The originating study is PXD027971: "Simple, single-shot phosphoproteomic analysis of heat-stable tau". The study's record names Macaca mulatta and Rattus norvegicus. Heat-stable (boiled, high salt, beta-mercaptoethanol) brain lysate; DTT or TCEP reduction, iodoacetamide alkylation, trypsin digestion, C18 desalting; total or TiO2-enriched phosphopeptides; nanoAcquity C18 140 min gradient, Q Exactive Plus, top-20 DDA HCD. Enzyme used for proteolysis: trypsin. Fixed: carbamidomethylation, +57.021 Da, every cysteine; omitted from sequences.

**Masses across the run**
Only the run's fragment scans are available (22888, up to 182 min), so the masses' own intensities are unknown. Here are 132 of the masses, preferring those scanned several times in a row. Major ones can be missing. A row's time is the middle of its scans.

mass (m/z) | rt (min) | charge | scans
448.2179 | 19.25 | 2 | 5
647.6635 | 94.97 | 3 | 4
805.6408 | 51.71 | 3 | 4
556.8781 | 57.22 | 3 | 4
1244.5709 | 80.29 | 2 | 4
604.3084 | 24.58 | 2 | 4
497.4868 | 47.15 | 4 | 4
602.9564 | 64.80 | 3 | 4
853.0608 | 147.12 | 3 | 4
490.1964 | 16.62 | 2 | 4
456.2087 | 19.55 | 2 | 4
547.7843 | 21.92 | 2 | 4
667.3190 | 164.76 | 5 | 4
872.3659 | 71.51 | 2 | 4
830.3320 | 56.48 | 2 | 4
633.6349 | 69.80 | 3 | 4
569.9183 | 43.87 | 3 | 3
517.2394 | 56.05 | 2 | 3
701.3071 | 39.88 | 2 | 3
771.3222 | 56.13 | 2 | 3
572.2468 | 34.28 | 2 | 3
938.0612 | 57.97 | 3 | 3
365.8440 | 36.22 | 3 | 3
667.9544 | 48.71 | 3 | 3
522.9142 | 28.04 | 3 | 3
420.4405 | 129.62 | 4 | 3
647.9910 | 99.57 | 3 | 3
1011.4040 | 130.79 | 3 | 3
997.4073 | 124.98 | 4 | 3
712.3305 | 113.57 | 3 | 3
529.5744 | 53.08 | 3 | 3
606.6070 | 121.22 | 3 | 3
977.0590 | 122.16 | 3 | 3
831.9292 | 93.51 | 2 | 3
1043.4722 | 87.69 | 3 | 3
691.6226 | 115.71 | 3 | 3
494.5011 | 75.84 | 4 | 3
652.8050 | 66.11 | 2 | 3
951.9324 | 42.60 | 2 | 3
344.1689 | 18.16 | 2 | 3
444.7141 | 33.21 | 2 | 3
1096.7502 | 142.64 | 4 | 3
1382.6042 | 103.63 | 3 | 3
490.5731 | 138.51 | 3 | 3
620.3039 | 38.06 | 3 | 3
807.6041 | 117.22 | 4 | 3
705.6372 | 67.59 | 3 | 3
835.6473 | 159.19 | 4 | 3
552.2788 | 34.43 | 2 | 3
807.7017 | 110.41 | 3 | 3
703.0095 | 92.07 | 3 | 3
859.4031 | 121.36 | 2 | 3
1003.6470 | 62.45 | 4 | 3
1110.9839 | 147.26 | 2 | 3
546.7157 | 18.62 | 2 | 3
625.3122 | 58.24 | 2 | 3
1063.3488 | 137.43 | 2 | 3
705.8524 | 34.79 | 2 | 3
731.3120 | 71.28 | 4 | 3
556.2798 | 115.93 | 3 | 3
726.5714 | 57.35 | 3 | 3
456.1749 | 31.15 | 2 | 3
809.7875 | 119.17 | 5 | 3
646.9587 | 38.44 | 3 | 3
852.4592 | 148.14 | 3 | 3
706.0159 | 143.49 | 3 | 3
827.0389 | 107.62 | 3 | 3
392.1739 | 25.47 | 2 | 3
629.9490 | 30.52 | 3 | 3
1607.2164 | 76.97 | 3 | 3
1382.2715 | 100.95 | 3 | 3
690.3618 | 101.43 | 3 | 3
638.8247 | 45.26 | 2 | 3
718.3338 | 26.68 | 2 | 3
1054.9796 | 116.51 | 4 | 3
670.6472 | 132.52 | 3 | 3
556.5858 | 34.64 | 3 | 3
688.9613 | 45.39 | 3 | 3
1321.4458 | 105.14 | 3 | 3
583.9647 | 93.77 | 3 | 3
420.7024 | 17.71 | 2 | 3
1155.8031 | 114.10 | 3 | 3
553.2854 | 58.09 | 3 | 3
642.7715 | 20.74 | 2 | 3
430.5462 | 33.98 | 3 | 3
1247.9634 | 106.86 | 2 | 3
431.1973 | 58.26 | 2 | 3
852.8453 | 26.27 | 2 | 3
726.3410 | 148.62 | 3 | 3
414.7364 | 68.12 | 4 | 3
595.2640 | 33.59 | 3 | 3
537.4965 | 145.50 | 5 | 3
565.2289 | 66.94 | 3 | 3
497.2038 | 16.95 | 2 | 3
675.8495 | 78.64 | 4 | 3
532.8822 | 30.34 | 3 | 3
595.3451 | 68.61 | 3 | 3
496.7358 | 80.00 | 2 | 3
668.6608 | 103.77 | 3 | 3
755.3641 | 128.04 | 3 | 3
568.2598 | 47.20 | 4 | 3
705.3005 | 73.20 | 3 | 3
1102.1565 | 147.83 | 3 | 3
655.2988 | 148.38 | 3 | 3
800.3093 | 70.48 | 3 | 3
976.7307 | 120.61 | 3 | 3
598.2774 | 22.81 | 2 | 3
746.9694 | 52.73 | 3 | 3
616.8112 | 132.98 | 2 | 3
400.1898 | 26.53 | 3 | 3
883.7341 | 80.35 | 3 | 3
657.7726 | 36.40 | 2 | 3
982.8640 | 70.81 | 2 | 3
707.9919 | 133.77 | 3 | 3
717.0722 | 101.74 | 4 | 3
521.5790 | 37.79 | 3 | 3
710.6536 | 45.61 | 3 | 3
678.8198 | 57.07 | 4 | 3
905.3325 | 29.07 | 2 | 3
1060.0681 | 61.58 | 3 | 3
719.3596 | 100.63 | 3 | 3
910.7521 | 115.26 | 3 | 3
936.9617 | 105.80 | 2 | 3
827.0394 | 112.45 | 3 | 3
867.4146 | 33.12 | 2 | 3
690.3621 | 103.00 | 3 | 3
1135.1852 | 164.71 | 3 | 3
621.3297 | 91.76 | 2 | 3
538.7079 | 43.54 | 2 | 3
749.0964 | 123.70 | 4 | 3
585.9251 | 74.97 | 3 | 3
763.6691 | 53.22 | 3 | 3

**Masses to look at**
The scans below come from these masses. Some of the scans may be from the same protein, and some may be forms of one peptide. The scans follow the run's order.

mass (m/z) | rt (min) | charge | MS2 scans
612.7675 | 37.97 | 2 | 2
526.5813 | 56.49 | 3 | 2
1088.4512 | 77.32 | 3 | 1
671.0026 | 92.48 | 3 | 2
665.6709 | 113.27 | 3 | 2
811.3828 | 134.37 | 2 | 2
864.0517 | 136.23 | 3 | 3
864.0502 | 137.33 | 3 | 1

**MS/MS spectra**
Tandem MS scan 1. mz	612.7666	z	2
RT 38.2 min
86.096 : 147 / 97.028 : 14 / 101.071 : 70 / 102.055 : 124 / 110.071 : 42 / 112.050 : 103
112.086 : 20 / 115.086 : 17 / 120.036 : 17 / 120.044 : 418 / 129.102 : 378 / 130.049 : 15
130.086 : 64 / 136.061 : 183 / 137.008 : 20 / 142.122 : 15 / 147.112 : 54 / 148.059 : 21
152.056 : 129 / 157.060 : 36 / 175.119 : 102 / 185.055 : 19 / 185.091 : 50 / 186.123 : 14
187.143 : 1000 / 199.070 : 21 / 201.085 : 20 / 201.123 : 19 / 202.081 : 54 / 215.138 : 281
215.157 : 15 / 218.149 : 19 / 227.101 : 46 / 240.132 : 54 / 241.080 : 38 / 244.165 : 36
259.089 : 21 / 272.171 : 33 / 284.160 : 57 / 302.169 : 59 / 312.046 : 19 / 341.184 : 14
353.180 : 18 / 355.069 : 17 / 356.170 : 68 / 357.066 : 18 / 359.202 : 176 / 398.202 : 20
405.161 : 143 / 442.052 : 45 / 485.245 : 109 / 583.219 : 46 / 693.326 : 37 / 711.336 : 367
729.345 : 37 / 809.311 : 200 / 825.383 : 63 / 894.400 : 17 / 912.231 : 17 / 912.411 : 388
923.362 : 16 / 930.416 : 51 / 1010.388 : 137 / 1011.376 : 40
Fragment annotation:
- y1 +R, 175.119
- y3 +PS, 359.202
- y5 +GS[Phospho], 583.219
- y7 +PE, 809.311
- y7++, 405.161
- y8 +N, 923.362
- y9 +S, 1010.388
- b2 +TI, 215.138
- b3 +S, 302.169
- y5-H3PO4, 485.245
- y7-H3PO4, 711.336
- y7-H3PO4++, 356.170
- y8-H3PO4, 825.383
- y9-H3PO4, 912.411
- b3-H2O, 284.160
- b4-H2O, 398.202
- a2, 187.143
- int(PS), 185.091
- int(IS), 201.123
- int(SN), 202.081
- int(PE), 227.101
- immonium L/I, 86.096
- immonium E, 102.055
- immonium R-NH3, 112.086
Hits: {"TISNPEGS[Phospho]PSR": "high, 98%"}
Source protein: ERC protein 2 (Erc2, Q8K3M6, Rattus norvegicus)

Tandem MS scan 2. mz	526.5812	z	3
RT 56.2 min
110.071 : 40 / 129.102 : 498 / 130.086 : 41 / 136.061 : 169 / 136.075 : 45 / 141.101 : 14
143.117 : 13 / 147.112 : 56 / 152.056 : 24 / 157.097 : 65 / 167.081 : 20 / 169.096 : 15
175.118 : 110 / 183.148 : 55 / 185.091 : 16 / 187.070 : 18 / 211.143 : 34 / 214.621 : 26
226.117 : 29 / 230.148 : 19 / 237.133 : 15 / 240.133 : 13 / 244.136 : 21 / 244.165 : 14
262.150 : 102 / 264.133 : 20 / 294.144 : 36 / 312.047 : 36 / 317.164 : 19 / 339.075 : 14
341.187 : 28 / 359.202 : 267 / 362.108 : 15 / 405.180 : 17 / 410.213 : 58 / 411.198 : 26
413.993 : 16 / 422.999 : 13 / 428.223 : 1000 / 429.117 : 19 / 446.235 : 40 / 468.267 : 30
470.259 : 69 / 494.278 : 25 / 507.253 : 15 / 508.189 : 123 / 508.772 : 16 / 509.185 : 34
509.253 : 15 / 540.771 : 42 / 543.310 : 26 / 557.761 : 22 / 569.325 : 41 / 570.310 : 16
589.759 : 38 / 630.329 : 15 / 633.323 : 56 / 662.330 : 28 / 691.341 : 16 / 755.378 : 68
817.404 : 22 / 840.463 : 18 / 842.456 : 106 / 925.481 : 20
Fragment annotation:
- y1 +K, 147.112
- y2 +M[Oxidation], 294.144
- y5 +PIE, 633.323
- y5++, 317.164
- y7 +PS, 817.404
- y10++ +PPS[Phospho], 589.759
- b2 +GV, 157.097
- y1-NH3, 130.086
- y2-CH4SO, 230.148
- y3-H2O, 405.180
- y5-CH4SO, 569.325
- y10-H3PO4++, 540.771
- y10-CH4SO++, 557.761
- y12-H3PO4++, 662.330
- b5-H2O++, 240.133
- a2, 129.102
- int(PPS[Phospho]), 362.108
Hits: {"GVDKPPS[Phospho]PSPIEM[Oxidation]K": "fairly high, 85%", "GVDKPPSPS[Phospho]PIEM[Oxidation]K": "very low, 5%"}
The site of the modification is ambiguous.
Source protein: BCL11 transcription factor A (Bcl11a, A0A8I6ATN1, Rattus norvegicus)

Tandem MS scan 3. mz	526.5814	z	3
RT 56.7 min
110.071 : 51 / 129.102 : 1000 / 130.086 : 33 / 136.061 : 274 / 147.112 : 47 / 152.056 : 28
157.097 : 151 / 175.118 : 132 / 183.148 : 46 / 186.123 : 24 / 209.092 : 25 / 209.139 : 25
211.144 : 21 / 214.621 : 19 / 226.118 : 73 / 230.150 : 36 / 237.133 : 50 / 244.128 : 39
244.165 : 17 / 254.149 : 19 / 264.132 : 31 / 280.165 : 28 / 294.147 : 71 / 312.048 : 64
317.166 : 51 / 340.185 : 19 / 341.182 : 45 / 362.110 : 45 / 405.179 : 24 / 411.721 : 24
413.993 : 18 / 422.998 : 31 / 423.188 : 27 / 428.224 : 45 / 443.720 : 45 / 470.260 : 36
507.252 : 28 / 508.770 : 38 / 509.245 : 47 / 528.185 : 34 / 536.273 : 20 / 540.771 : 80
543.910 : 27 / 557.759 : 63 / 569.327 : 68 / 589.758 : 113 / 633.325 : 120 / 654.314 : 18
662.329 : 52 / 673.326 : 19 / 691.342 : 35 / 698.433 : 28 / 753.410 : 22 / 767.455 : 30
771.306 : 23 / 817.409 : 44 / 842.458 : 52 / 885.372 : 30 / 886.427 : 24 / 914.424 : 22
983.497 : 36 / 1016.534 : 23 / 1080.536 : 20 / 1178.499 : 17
The same precursor as scan 2. The peaks in common include scan 2's b2, y1, y2, y5, y5++, y7 and y10++.
Fragment annotation:
- y1 +K, 147.112
- y2 +M[Oxidation], 294.147
- y3 +E, 423.188
- y4 +I, 536.273
- y5 +P, 633.325
- y5++, 317.166
- y7 +PS, 817.409
- y10++ +PPS[Phospho], 589.758
- b2 +GV, 157.097
- y1-NH3, 130.086
- y2-CH4SO, 230.150
- y3-H2O, 405.179
- y5-CH4SO, 569.327
- y7-CH4SO, 753.410
- y8-H3PO4, 886.427
- y8-H3PO4++, 443.720
- y10-H3PO4, 1080.536
- y10-H3PO4++, 540.771
- y10-CH4SO++, 557.759
- y12-H3PO4++, 662.329
- a2, 129.102
- a3, 244.128
- int(PI-CO), 183.148
- int(PI), 211.144
- int(PIE), 340.185
- int(DKP), 341.182
- int(PPS[Phospho]), 362.110
Hits: {"GVDKPPS[Phospho]PSPIEM[Oxidation]K": "fairly high, 95%"}
Source protein: BCL11 transcription factor A (Bcl11a, A0A8I6ATN1, Rattus norvegicus)

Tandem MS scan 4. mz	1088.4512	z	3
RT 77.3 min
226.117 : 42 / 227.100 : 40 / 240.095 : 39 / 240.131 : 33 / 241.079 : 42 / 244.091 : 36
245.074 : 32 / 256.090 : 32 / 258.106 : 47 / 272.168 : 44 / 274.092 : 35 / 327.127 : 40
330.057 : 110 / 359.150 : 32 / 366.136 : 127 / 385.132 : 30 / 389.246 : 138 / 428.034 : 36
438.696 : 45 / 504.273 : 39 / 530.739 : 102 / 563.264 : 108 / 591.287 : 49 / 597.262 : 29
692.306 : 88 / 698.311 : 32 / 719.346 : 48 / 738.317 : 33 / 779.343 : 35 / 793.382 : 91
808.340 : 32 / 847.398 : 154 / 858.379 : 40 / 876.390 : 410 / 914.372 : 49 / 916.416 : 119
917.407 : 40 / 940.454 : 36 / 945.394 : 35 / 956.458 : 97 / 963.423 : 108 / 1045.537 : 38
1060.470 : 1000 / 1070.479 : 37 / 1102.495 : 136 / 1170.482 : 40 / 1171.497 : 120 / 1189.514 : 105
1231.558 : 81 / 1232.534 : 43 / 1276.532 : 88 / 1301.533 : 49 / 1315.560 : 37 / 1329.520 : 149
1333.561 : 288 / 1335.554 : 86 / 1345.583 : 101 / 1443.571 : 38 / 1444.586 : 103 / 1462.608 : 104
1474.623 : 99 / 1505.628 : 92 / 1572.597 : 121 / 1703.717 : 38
Fragment annotation:
- y5, 563.264
- y6 +E, 692.306
- y7 +S, 779.343
- y8 +P, 876.390
- y8++, 438.696
- y9 +S, 963.423
- y10 +P, 1060.470
- y10++, 530.739
- y11 +E, 1189.514
- y12 +S, 1276.532
- y13 +G, 1333.561
- y14 +E, 1462.608
- b2 +[Gln->pyro-Glu]-QE, 241.079
- b5 +PPR, 591.287
- b6 +Q, 719.346
- b7 +Q, 847.398
- b10 +S[Phospho]WE, 1329.520
- b11 +N, 1443.571
- b12 +E, 1572.597
- y8-H2O, 858.379
- y11-H2O, 1171.497
- y13-H2O, 1315.560
- y14-H2O, 1444.586
- b8-H3PO4, 916.416
- b9-H3PO4, 1102.495
- b10-H3PO4, 1231.558
- b11-H3PO4, 1345.583
- b12-H3PO4, 1474.623
- b15-H3PO4, 1703.717
- b17-H3PO4++, 945.394
- int(EP), 227.100
- int(AEG-H2O), 240.095
- int(EN), 244.091
- int(AEG), 258.106
Hits: {"[Gln->pyro-Glu]-QEPPRQQS[Phospho]WENEGTAEGSEPSPSESAEEK": "high, 99%"}
Source protein: Lymphocyte-specific protein 1 (Lsp1, A0A8I5ZYW3, Rattus norvegicus)

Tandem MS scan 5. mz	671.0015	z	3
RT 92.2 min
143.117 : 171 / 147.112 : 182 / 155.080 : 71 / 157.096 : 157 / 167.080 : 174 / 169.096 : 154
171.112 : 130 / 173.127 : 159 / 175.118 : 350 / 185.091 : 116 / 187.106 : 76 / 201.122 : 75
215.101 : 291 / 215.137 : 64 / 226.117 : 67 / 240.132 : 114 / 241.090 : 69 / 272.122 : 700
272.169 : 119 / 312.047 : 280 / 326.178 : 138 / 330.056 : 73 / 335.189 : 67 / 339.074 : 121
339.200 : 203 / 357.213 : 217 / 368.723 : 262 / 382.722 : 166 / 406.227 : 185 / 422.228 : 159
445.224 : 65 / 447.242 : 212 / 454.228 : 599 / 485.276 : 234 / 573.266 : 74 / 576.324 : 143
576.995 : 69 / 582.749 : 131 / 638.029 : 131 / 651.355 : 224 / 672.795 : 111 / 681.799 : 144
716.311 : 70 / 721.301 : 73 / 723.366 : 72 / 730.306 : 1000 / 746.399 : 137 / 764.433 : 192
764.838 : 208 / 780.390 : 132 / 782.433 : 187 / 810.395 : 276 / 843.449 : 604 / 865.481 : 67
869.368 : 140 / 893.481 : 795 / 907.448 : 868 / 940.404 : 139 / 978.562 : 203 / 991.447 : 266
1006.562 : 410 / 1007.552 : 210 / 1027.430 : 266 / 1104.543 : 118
Fragment annotation:
- y1 +K, 147.112
- y3 +ST, 335.189
- y4 +A, 406.227
- y6 +AV, 576.324
- y7 +M[Oxidation], 723.366
- y8 +S, 810.395
- y9 +P, 907.448
- y9++, 454.228
- b2 +LS, 201.122
- b4 +RQ, 485.276
- b8, 991.447
- b9 +L, 1104.543
- y8-CH4SO, 746.399
- y9-CH4SO, 843.449
- y9-CH4SO++, 422.228
- y9-H2O++, 445.224
- b6-H3PO4, 651.355
- b6-H3PO4++, 326.178
- b7-H3PO4, 764.433
- b7-H3PO4++, 382.722
- b8-H3PO4, 893.481
- b8-H3PO4++, 447.242
- b9-H3PO4, 1006.562
- a2, 173.127
- int(PSM[Oxidation]AVA), 573.266
Hits: {"LSRQPS[Phospho]IELPSM[Oxidation]AVASTK": "high, 98%"}
Source protein: Lymphocyte-specific protein 1 (Lsp1, A0A8I5ZYW3, Rattus norvegicus)

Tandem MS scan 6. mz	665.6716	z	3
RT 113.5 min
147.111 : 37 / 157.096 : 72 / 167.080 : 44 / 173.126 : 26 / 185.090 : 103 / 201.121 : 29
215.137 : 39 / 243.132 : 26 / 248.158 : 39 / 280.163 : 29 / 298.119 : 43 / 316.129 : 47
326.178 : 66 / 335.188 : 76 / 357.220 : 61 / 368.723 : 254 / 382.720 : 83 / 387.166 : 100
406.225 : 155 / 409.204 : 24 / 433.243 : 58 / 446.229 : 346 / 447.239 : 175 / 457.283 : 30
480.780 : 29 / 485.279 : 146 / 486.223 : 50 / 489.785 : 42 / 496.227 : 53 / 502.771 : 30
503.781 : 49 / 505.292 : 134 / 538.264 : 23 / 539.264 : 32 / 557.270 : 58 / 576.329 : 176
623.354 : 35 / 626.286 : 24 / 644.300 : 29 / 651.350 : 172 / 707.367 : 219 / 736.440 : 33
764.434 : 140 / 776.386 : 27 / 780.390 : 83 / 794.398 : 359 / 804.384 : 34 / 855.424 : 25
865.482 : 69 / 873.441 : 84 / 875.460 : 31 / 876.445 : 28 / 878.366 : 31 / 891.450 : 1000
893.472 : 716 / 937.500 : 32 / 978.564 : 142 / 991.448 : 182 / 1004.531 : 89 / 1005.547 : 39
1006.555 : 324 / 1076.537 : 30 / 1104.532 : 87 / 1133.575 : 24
Compared with scan 5, the neutral mass is about 15.99 Da lighter. Shared peaks include that scan's b2, b4, b8, b9, y1, y3, y4 and y6. Shifted by that mass, divided by the ion's charge: that scan's y7 to 707.367, y8 to 794.398, y9 to 891.450, y9++ to 446.229.
Fragment annotation:
- y1 +K, 147.111
- y2 +T, 248.158
- y3 +S, 335.188
- y4 +A, 406.225
- y5 +V, 505.292
- y6 +A, 576.329
- y7 +M, 707.367
- y8 +S, 794.398
- y9 +P, 891.450
- y9++, 446.229
- y10 +L, 1004.531
- y10++, 502.771
- y11 +E, 1133.575
- b2 +LS, 201.121
- b3 +R, 357.220
- b4 +Q, 485.279
- b8, 991.448
- b8++, 496.227
- b9 +L, 1104.532
- y8-H2O, 776.386
- y9-H2O, 873.441
- b6-H3PO4, 651.350
- b6-H3PO4++, 326.178
- b7-H3PO4, 764.434
- b7-H3PO4++, 382.720
- b8-H3PO4, 893.472
- b8-H3PO4++, 447.239
- b9-H3PO4, 1006.555
- b9-H3PO4++, 503.781
- a2, 173.126
- a4, 457.283
- a9, 1076.537
- int(PS-CO), 157.096
- int(PS-H2O), 167.080
- int(PS), 185.090
- int(IE-CO), 215.137
- int(IE), 243.132
- int(PSM-H2O), 298.119
- int(PSM), 316.129
- int(PSMA), 387.166
- int(PSMAVA), 557.270
Hits: {"LSRQPS[Phospho]IELPSMAVASTK": "high, 99%"}
Source protein: Lymphocyte-specific protein 1 (Lsp1, A0A8I5ZYW3, Rattus norvegicus)

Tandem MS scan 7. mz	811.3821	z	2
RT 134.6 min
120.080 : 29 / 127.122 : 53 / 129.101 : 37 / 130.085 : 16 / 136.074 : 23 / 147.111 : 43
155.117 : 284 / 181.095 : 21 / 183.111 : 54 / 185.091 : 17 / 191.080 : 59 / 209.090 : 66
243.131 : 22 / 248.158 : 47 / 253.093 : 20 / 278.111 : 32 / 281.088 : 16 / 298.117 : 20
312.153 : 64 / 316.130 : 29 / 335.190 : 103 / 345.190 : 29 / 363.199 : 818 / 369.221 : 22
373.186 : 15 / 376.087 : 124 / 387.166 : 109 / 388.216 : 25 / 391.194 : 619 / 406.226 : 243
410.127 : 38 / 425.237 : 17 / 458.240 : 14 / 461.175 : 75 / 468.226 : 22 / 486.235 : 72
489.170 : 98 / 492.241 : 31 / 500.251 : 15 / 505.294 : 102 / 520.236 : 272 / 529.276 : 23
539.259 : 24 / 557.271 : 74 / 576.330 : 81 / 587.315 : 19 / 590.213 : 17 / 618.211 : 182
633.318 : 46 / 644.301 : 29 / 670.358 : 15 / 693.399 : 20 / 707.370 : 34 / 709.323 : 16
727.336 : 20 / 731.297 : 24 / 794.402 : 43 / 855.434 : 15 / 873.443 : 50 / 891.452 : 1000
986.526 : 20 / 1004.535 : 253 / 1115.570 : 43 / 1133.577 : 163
Compared with scan 6, this peptide measures about 373.24 Da lighter. The peaks in common include that scan's y4, y5, y6, y7, y8, y9, y10 and y11. Shifted by that mass: scan 6's b8 to 618.211 (b5 here), b9 to 731.297 (b6 here).
Fragment annotation:
- y1 +K, 147.111
- y2 +T, 248.158
- y3 +S, 335.190
- y4 +A, 406.226
- y5 +V, 505.294
- y6 +A, 576.330
- y7 +M, 707.370
- y8 +S, 794.402
- y9 +P, 891.452
- y10 +L, 1004.535
- y11 +E, 1133.577
- b2 +[Gln->pyro-Glu]-QP, 209.090
- b3 +S[Phospho], 376.087
- b4 +I, 489.170
- b5 +E, 618.211
- b6 +L, 731.297
- y1-H2O, 129.101
- y1-NH3, 130.085
- y4-H2O, 388.216
- y9-H2O, 873.443
- y10-H2O, 986.526
- y11-H2O, 1115.570
- b2-H2O, 191.080
- b3-H3PO4, 278.111
- b4-H3PO4, 391.194
- b5-H3PO4, 520.236
- b6-H3PO4, 633.318
- a2, 181.095
- a4, 461.175
- a5, 590.213
- int(PS), 185.091
- int(IE), 243.131
- int(S[Phospho]I-CO), 253.093
- int(S[Phospho]I), 281.088
- int(PSM-H2O), 298.117
- int(PSM), 316.130
- int(MAVA), 373.186
- int(PSMA), 387.166
- int(S[Phospho]IE), 410.127
- int(PSMAV), 486.235
- int(PSMAVA), 557.271
Hits: {"[Gln->pyro-Glu]-QPS[Phospho]IELPSMAVASTK": "high, 99%"}
Source protein: Lymphocyte-specific protein 1 (Lsp1, A0A8I5ZYW3, Rattus norvegicus)

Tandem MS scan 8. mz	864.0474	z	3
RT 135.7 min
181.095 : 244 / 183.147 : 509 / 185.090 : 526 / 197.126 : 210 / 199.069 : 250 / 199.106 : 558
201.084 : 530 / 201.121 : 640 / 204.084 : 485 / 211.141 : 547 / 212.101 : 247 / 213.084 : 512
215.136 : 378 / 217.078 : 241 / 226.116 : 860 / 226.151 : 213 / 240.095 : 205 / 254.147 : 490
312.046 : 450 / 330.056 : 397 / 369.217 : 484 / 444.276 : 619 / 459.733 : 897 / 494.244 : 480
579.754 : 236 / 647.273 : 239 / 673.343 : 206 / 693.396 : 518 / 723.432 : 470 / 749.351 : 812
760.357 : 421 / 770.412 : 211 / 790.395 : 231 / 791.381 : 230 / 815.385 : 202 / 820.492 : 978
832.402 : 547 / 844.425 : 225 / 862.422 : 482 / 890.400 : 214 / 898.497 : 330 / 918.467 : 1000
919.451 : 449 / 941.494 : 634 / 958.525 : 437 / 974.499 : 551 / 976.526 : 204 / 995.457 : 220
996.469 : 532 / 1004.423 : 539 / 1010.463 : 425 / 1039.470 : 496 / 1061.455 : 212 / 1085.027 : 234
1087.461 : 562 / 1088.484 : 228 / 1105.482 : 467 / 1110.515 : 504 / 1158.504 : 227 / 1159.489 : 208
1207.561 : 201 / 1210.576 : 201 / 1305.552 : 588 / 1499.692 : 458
Fragment annotation:
- y4, 444.276
- y8, 918.467
- y8++, 459.733
- b6, 647.273
- b7 +L, 760.357
- b9 +ED, 1004.423
- b10 +T, 1105.482
- b12 +AE, 1305.552
- y7-H3PO4, 723.432
- y8-H3PO4, 820.492
- y9-H3PO4++, 494.244
- b2-H3PO4, 181.095
- b10-H2O, 1087.461
- b11-H2O, 1158.504
- b12-H3PO4, 1207.561
Hits: {"T[Phospho]PSPLALEDTAELSS[Phospho]PPLS[Phospho]PTVK": "low, 45%", "TPS[Phospho]PLALEDTAELSS[Phospho]PPLS[Phospho]PTVK": "very low, 35%"}
The site of the modification is ambiguous.
Source protein: Lymphocyte-specific protein 1 (Lsp1, A0A8I5ZYW3, Rattus norvegicus), if the peptide is right

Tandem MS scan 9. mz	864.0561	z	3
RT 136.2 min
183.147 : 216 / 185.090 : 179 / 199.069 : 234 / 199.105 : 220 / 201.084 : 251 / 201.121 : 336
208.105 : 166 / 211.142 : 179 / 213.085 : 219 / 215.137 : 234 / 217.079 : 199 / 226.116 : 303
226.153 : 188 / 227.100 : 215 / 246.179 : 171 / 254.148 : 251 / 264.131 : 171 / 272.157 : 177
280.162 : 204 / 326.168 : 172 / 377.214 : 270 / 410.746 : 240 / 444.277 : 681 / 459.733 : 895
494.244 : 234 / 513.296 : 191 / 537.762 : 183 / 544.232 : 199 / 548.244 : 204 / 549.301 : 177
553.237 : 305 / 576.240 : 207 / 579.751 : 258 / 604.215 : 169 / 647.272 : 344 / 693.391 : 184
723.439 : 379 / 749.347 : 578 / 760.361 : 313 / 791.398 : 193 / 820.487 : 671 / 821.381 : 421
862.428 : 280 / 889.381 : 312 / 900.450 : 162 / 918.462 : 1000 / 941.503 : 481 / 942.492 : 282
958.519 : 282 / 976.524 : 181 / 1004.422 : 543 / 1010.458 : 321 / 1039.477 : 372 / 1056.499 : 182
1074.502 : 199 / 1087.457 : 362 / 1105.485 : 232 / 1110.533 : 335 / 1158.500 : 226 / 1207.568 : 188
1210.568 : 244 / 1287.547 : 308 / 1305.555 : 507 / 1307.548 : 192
Fragment annotation:
- y2 +VK, 246.179
- y4 +PT, 444.277
- y8, 918.462
- y8++, 459.733
- b2 +TP, 199.105
- b5 +S[Phospho]PL, 576.240
- b6 +A, 647.272
- b7 +L, 760.361
- b9 +ED, 1004.422
- b10 +T, 1105.485
- b12 +AE, 1305.555
- y5-H3PO4, 513.296
- y7-H3PO4, 723.439
- y8-H3PO4, 820.487
- y8-H2O, 900.450
- y8-H3PO4++, 410.746
- y9-H3PO4++, 494.244
- y10-H3PO4, 1074.502
- y10-H3PO4++, 537.762
- b6-H3PO4, 549.301
- b10-H2O, 1087.457
- b11-H2O, 1158.500
- b12-H3PO4, 1207.568
- b12-H2O, 1287.547
- a5, 548.244
- int(PL-CO), 183.147
- int(DT-H2O), 199.069
- int(AE), 201.084
- int(LS), 201.121
- int(PL), 211.142
- int(DT), 217.079
Hits: {"TPS[Phospho]PLALEDTAELSS[Phospho]PPLS[Phospho]PTVK": "medium, 80%", "T[Phospho]PSPLALEDTAELSS[Phospho]PPLS[Phospho]PTVK": "very low, 15%"}
The site of the modification is ambiguous.
Source protein: Lymphocyte-specific protein 1 (Lsp1, A0A8I5ZYW3, Rattus norvegicus)

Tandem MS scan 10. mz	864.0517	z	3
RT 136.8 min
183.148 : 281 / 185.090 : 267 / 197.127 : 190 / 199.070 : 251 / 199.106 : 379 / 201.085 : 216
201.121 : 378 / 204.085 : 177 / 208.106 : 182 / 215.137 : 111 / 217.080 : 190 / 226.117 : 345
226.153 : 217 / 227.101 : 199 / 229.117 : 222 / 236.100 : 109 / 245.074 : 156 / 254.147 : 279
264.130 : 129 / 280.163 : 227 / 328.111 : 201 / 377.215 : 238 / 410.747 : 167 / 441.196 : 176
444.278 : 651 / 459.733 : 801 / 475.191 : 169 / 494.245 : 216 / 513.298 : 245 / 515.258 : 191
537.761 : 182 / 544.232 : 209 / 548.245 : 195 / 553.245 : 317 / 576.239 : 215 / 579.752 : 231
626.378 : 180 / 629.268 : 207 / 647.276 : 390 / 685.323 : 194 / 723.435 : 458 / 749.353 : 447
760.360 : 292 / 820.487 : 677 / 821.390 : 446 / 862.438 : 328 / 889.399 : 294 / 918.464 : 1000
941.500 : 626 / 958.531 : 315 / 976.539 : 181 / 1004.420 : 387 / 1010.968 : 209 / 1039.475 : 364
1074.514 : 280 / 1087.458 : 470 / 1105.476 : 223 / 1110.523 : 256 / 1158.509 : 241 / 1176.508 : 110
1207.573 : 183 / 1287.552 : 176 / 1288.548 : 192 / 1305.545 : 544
Fragment annotation:
- y4, 444.278
- y8, 918.464
- y8++, 459.733
- b2 +TP, 199.106
- b5 +S[Phospho]PL, 576.239
- b6 +A, 647.276
- b7 +L, 760.360
- b8 +E, 889.399
- b9 +D, 1004.420
- b10 +T, 1105.476
- b11 +A, 1176.508
- b12 +E, 1305.545
- y5-H3PO4, 513.298
- y6-H3PO4, 626.378
- y7-H3PO4, 723.435
- y8-H3PO4, 820.487
- y8-H3PO4++, 410.747
- y9-H3PO4++, 494.245
- y10-H3PO4, 1074.514
- y10-H3PO4++, 537.761
- b6-H2O, 629.268
- b10-H2O, 1087.458
- b11-H2O, 1158.509
- b12-H3PO4, 1207.573
- b12-H2O, 1287.552
- a5, 548.245
- int(DT-H2O), 199.070
- int(AE), 201.085
- int(LS), 201.121
- int(DT), 217.080
- int(ED), 245.074
- int(PS[Phospho]PL), 475.191
- b12-H2O iso1, 1288.548
Hits: {"TPS[Phospho]PLALEDTAELSS[Phospho]PPLS[Phospho]PTVK": "fairly high, 90%", "T[Phospho]PSPLALEDTAELSS[Phospho]PPLS[Phospho]PTVK": "very low, 5%"}
The site of the modification is ambiguous.
Source protein: Lymphocyte-specific protein 1 (Lsp1, A0A8I5ZYW3, Rattus norvegicus)

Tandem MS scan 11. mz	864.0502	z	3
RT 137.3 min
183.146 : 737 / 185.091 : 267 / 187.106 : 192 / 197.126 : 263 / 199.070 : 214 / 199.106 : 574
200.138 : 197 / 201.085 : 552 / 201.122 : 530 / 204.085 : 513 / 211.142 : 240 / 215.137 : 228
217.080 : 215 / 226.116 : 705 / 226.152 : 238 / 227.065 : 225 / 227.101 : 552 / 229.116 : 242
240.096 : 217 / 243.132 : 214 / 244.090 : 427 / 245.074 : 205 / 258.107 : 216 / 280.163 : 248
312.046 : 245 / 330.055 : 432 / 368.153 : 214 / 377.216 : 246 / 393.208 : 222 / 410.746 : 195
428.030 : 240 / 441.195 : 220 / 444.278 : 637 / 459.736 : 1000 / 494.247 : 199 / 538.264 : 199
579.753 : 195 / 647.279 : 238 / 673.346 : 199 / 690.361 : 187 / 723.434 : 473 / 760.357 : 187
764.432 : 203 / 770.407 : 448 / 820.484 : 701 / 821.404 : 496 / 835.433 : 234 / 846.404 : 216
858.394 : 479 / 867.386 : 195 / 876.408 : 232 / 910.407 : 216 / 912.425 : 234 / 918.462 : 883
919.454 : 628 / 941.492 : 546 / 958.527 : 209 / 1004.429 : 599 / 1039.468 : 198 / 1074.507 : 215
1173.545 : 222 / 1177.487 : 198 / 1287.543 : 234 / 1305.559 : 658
Same precursor as scan 10. Recurring here: scan 10's b2, b6, b7, b9, b12, y4, y8 and y8++.
Fragment annotation:
- y4, 444.278
- y7 +PLS[Phospho], 821.404
- y8 +P, 918.462
- y8++, 459.736
- b2 +TP, 199.106
- b6, 647.279
- b7 +L, 760.357
- b9 +ED, 1004.429
- b12 +TAE, 1305.559
- y7-H3PO4, 723.434
- y8-H3PO4, 820.484
- y8-H3PO4++, 410.746
- y9-H3PO4++, 494.247
- y10-H3PO4, 1074.507
- b12-H2O, 1287.543
Hits: {"TPS[Phospho]PLALEDTAELSS[Phospho]PPLS[Phospho]PTVK": "medium, 75%", "T[Phospho]PSPLALEDTAELSS[Phospho]PPLS[Phospho]PTVK": "very low, 5%", "TPS[Phospho]PLALEDTAELS[Phospho]SPPLS[Phospho]PTVK": "very low, 5%"}
The site of the modification is ambiguous.
Source protein: Lymphocyte-specific protein 1 (Lsp1, A0A8I5ZYW3, Rattus norvegicus)

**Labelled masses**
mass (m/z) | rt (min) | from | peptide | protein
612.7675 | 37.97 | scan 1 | TISNPEGS[Phospho]PSR | Erc2
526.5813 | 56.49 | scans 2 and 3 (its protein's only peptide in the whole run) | GVDKPPS[Phospho]PSPIEM[Oxidation]K | Bcl11a (rests on one peptide)
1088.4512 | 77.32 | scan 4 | [Gln->pyro-Glu]-QEPPRQQS[Phospho]WENEGTAEGSEPSPSESAEEK | Lsp1
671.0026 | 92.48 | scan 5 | LSRQPS[Phospho]IELPSM[Oxidation]AVASTK | Lsp1
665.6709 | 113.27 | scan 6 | LSRQPS[Phospho]IELPSMAVASTK | Lsp1
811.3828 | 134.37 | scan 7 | [Gln->pyro-Glu]-QPS[Phospho]IELPSMAVASTK | Lsp1
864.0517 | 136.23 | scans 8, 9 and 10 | TPS[Phospho]PLALEDTAELSS[Phospho]PPLS[Phospho]PTVK (site uncertain) | Lsp1
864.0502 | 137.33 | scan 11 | TPS[Phospho]PLALEDTAELSS[Phospho]PPLS[Phospho]PTVK (site uncertain) | Lsp1

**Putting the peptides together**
- Scans 4, 5, 6, 7, 9, 10 and 11: 4 peptides of Lymphocyte-specific protein 1 (Lsp1, A0A8I5ZYW3, Rattus norvegicus). These scans cover residues 220-248, 294-316 and 366-383 of its 458 residues. Scan 8 may belong here too.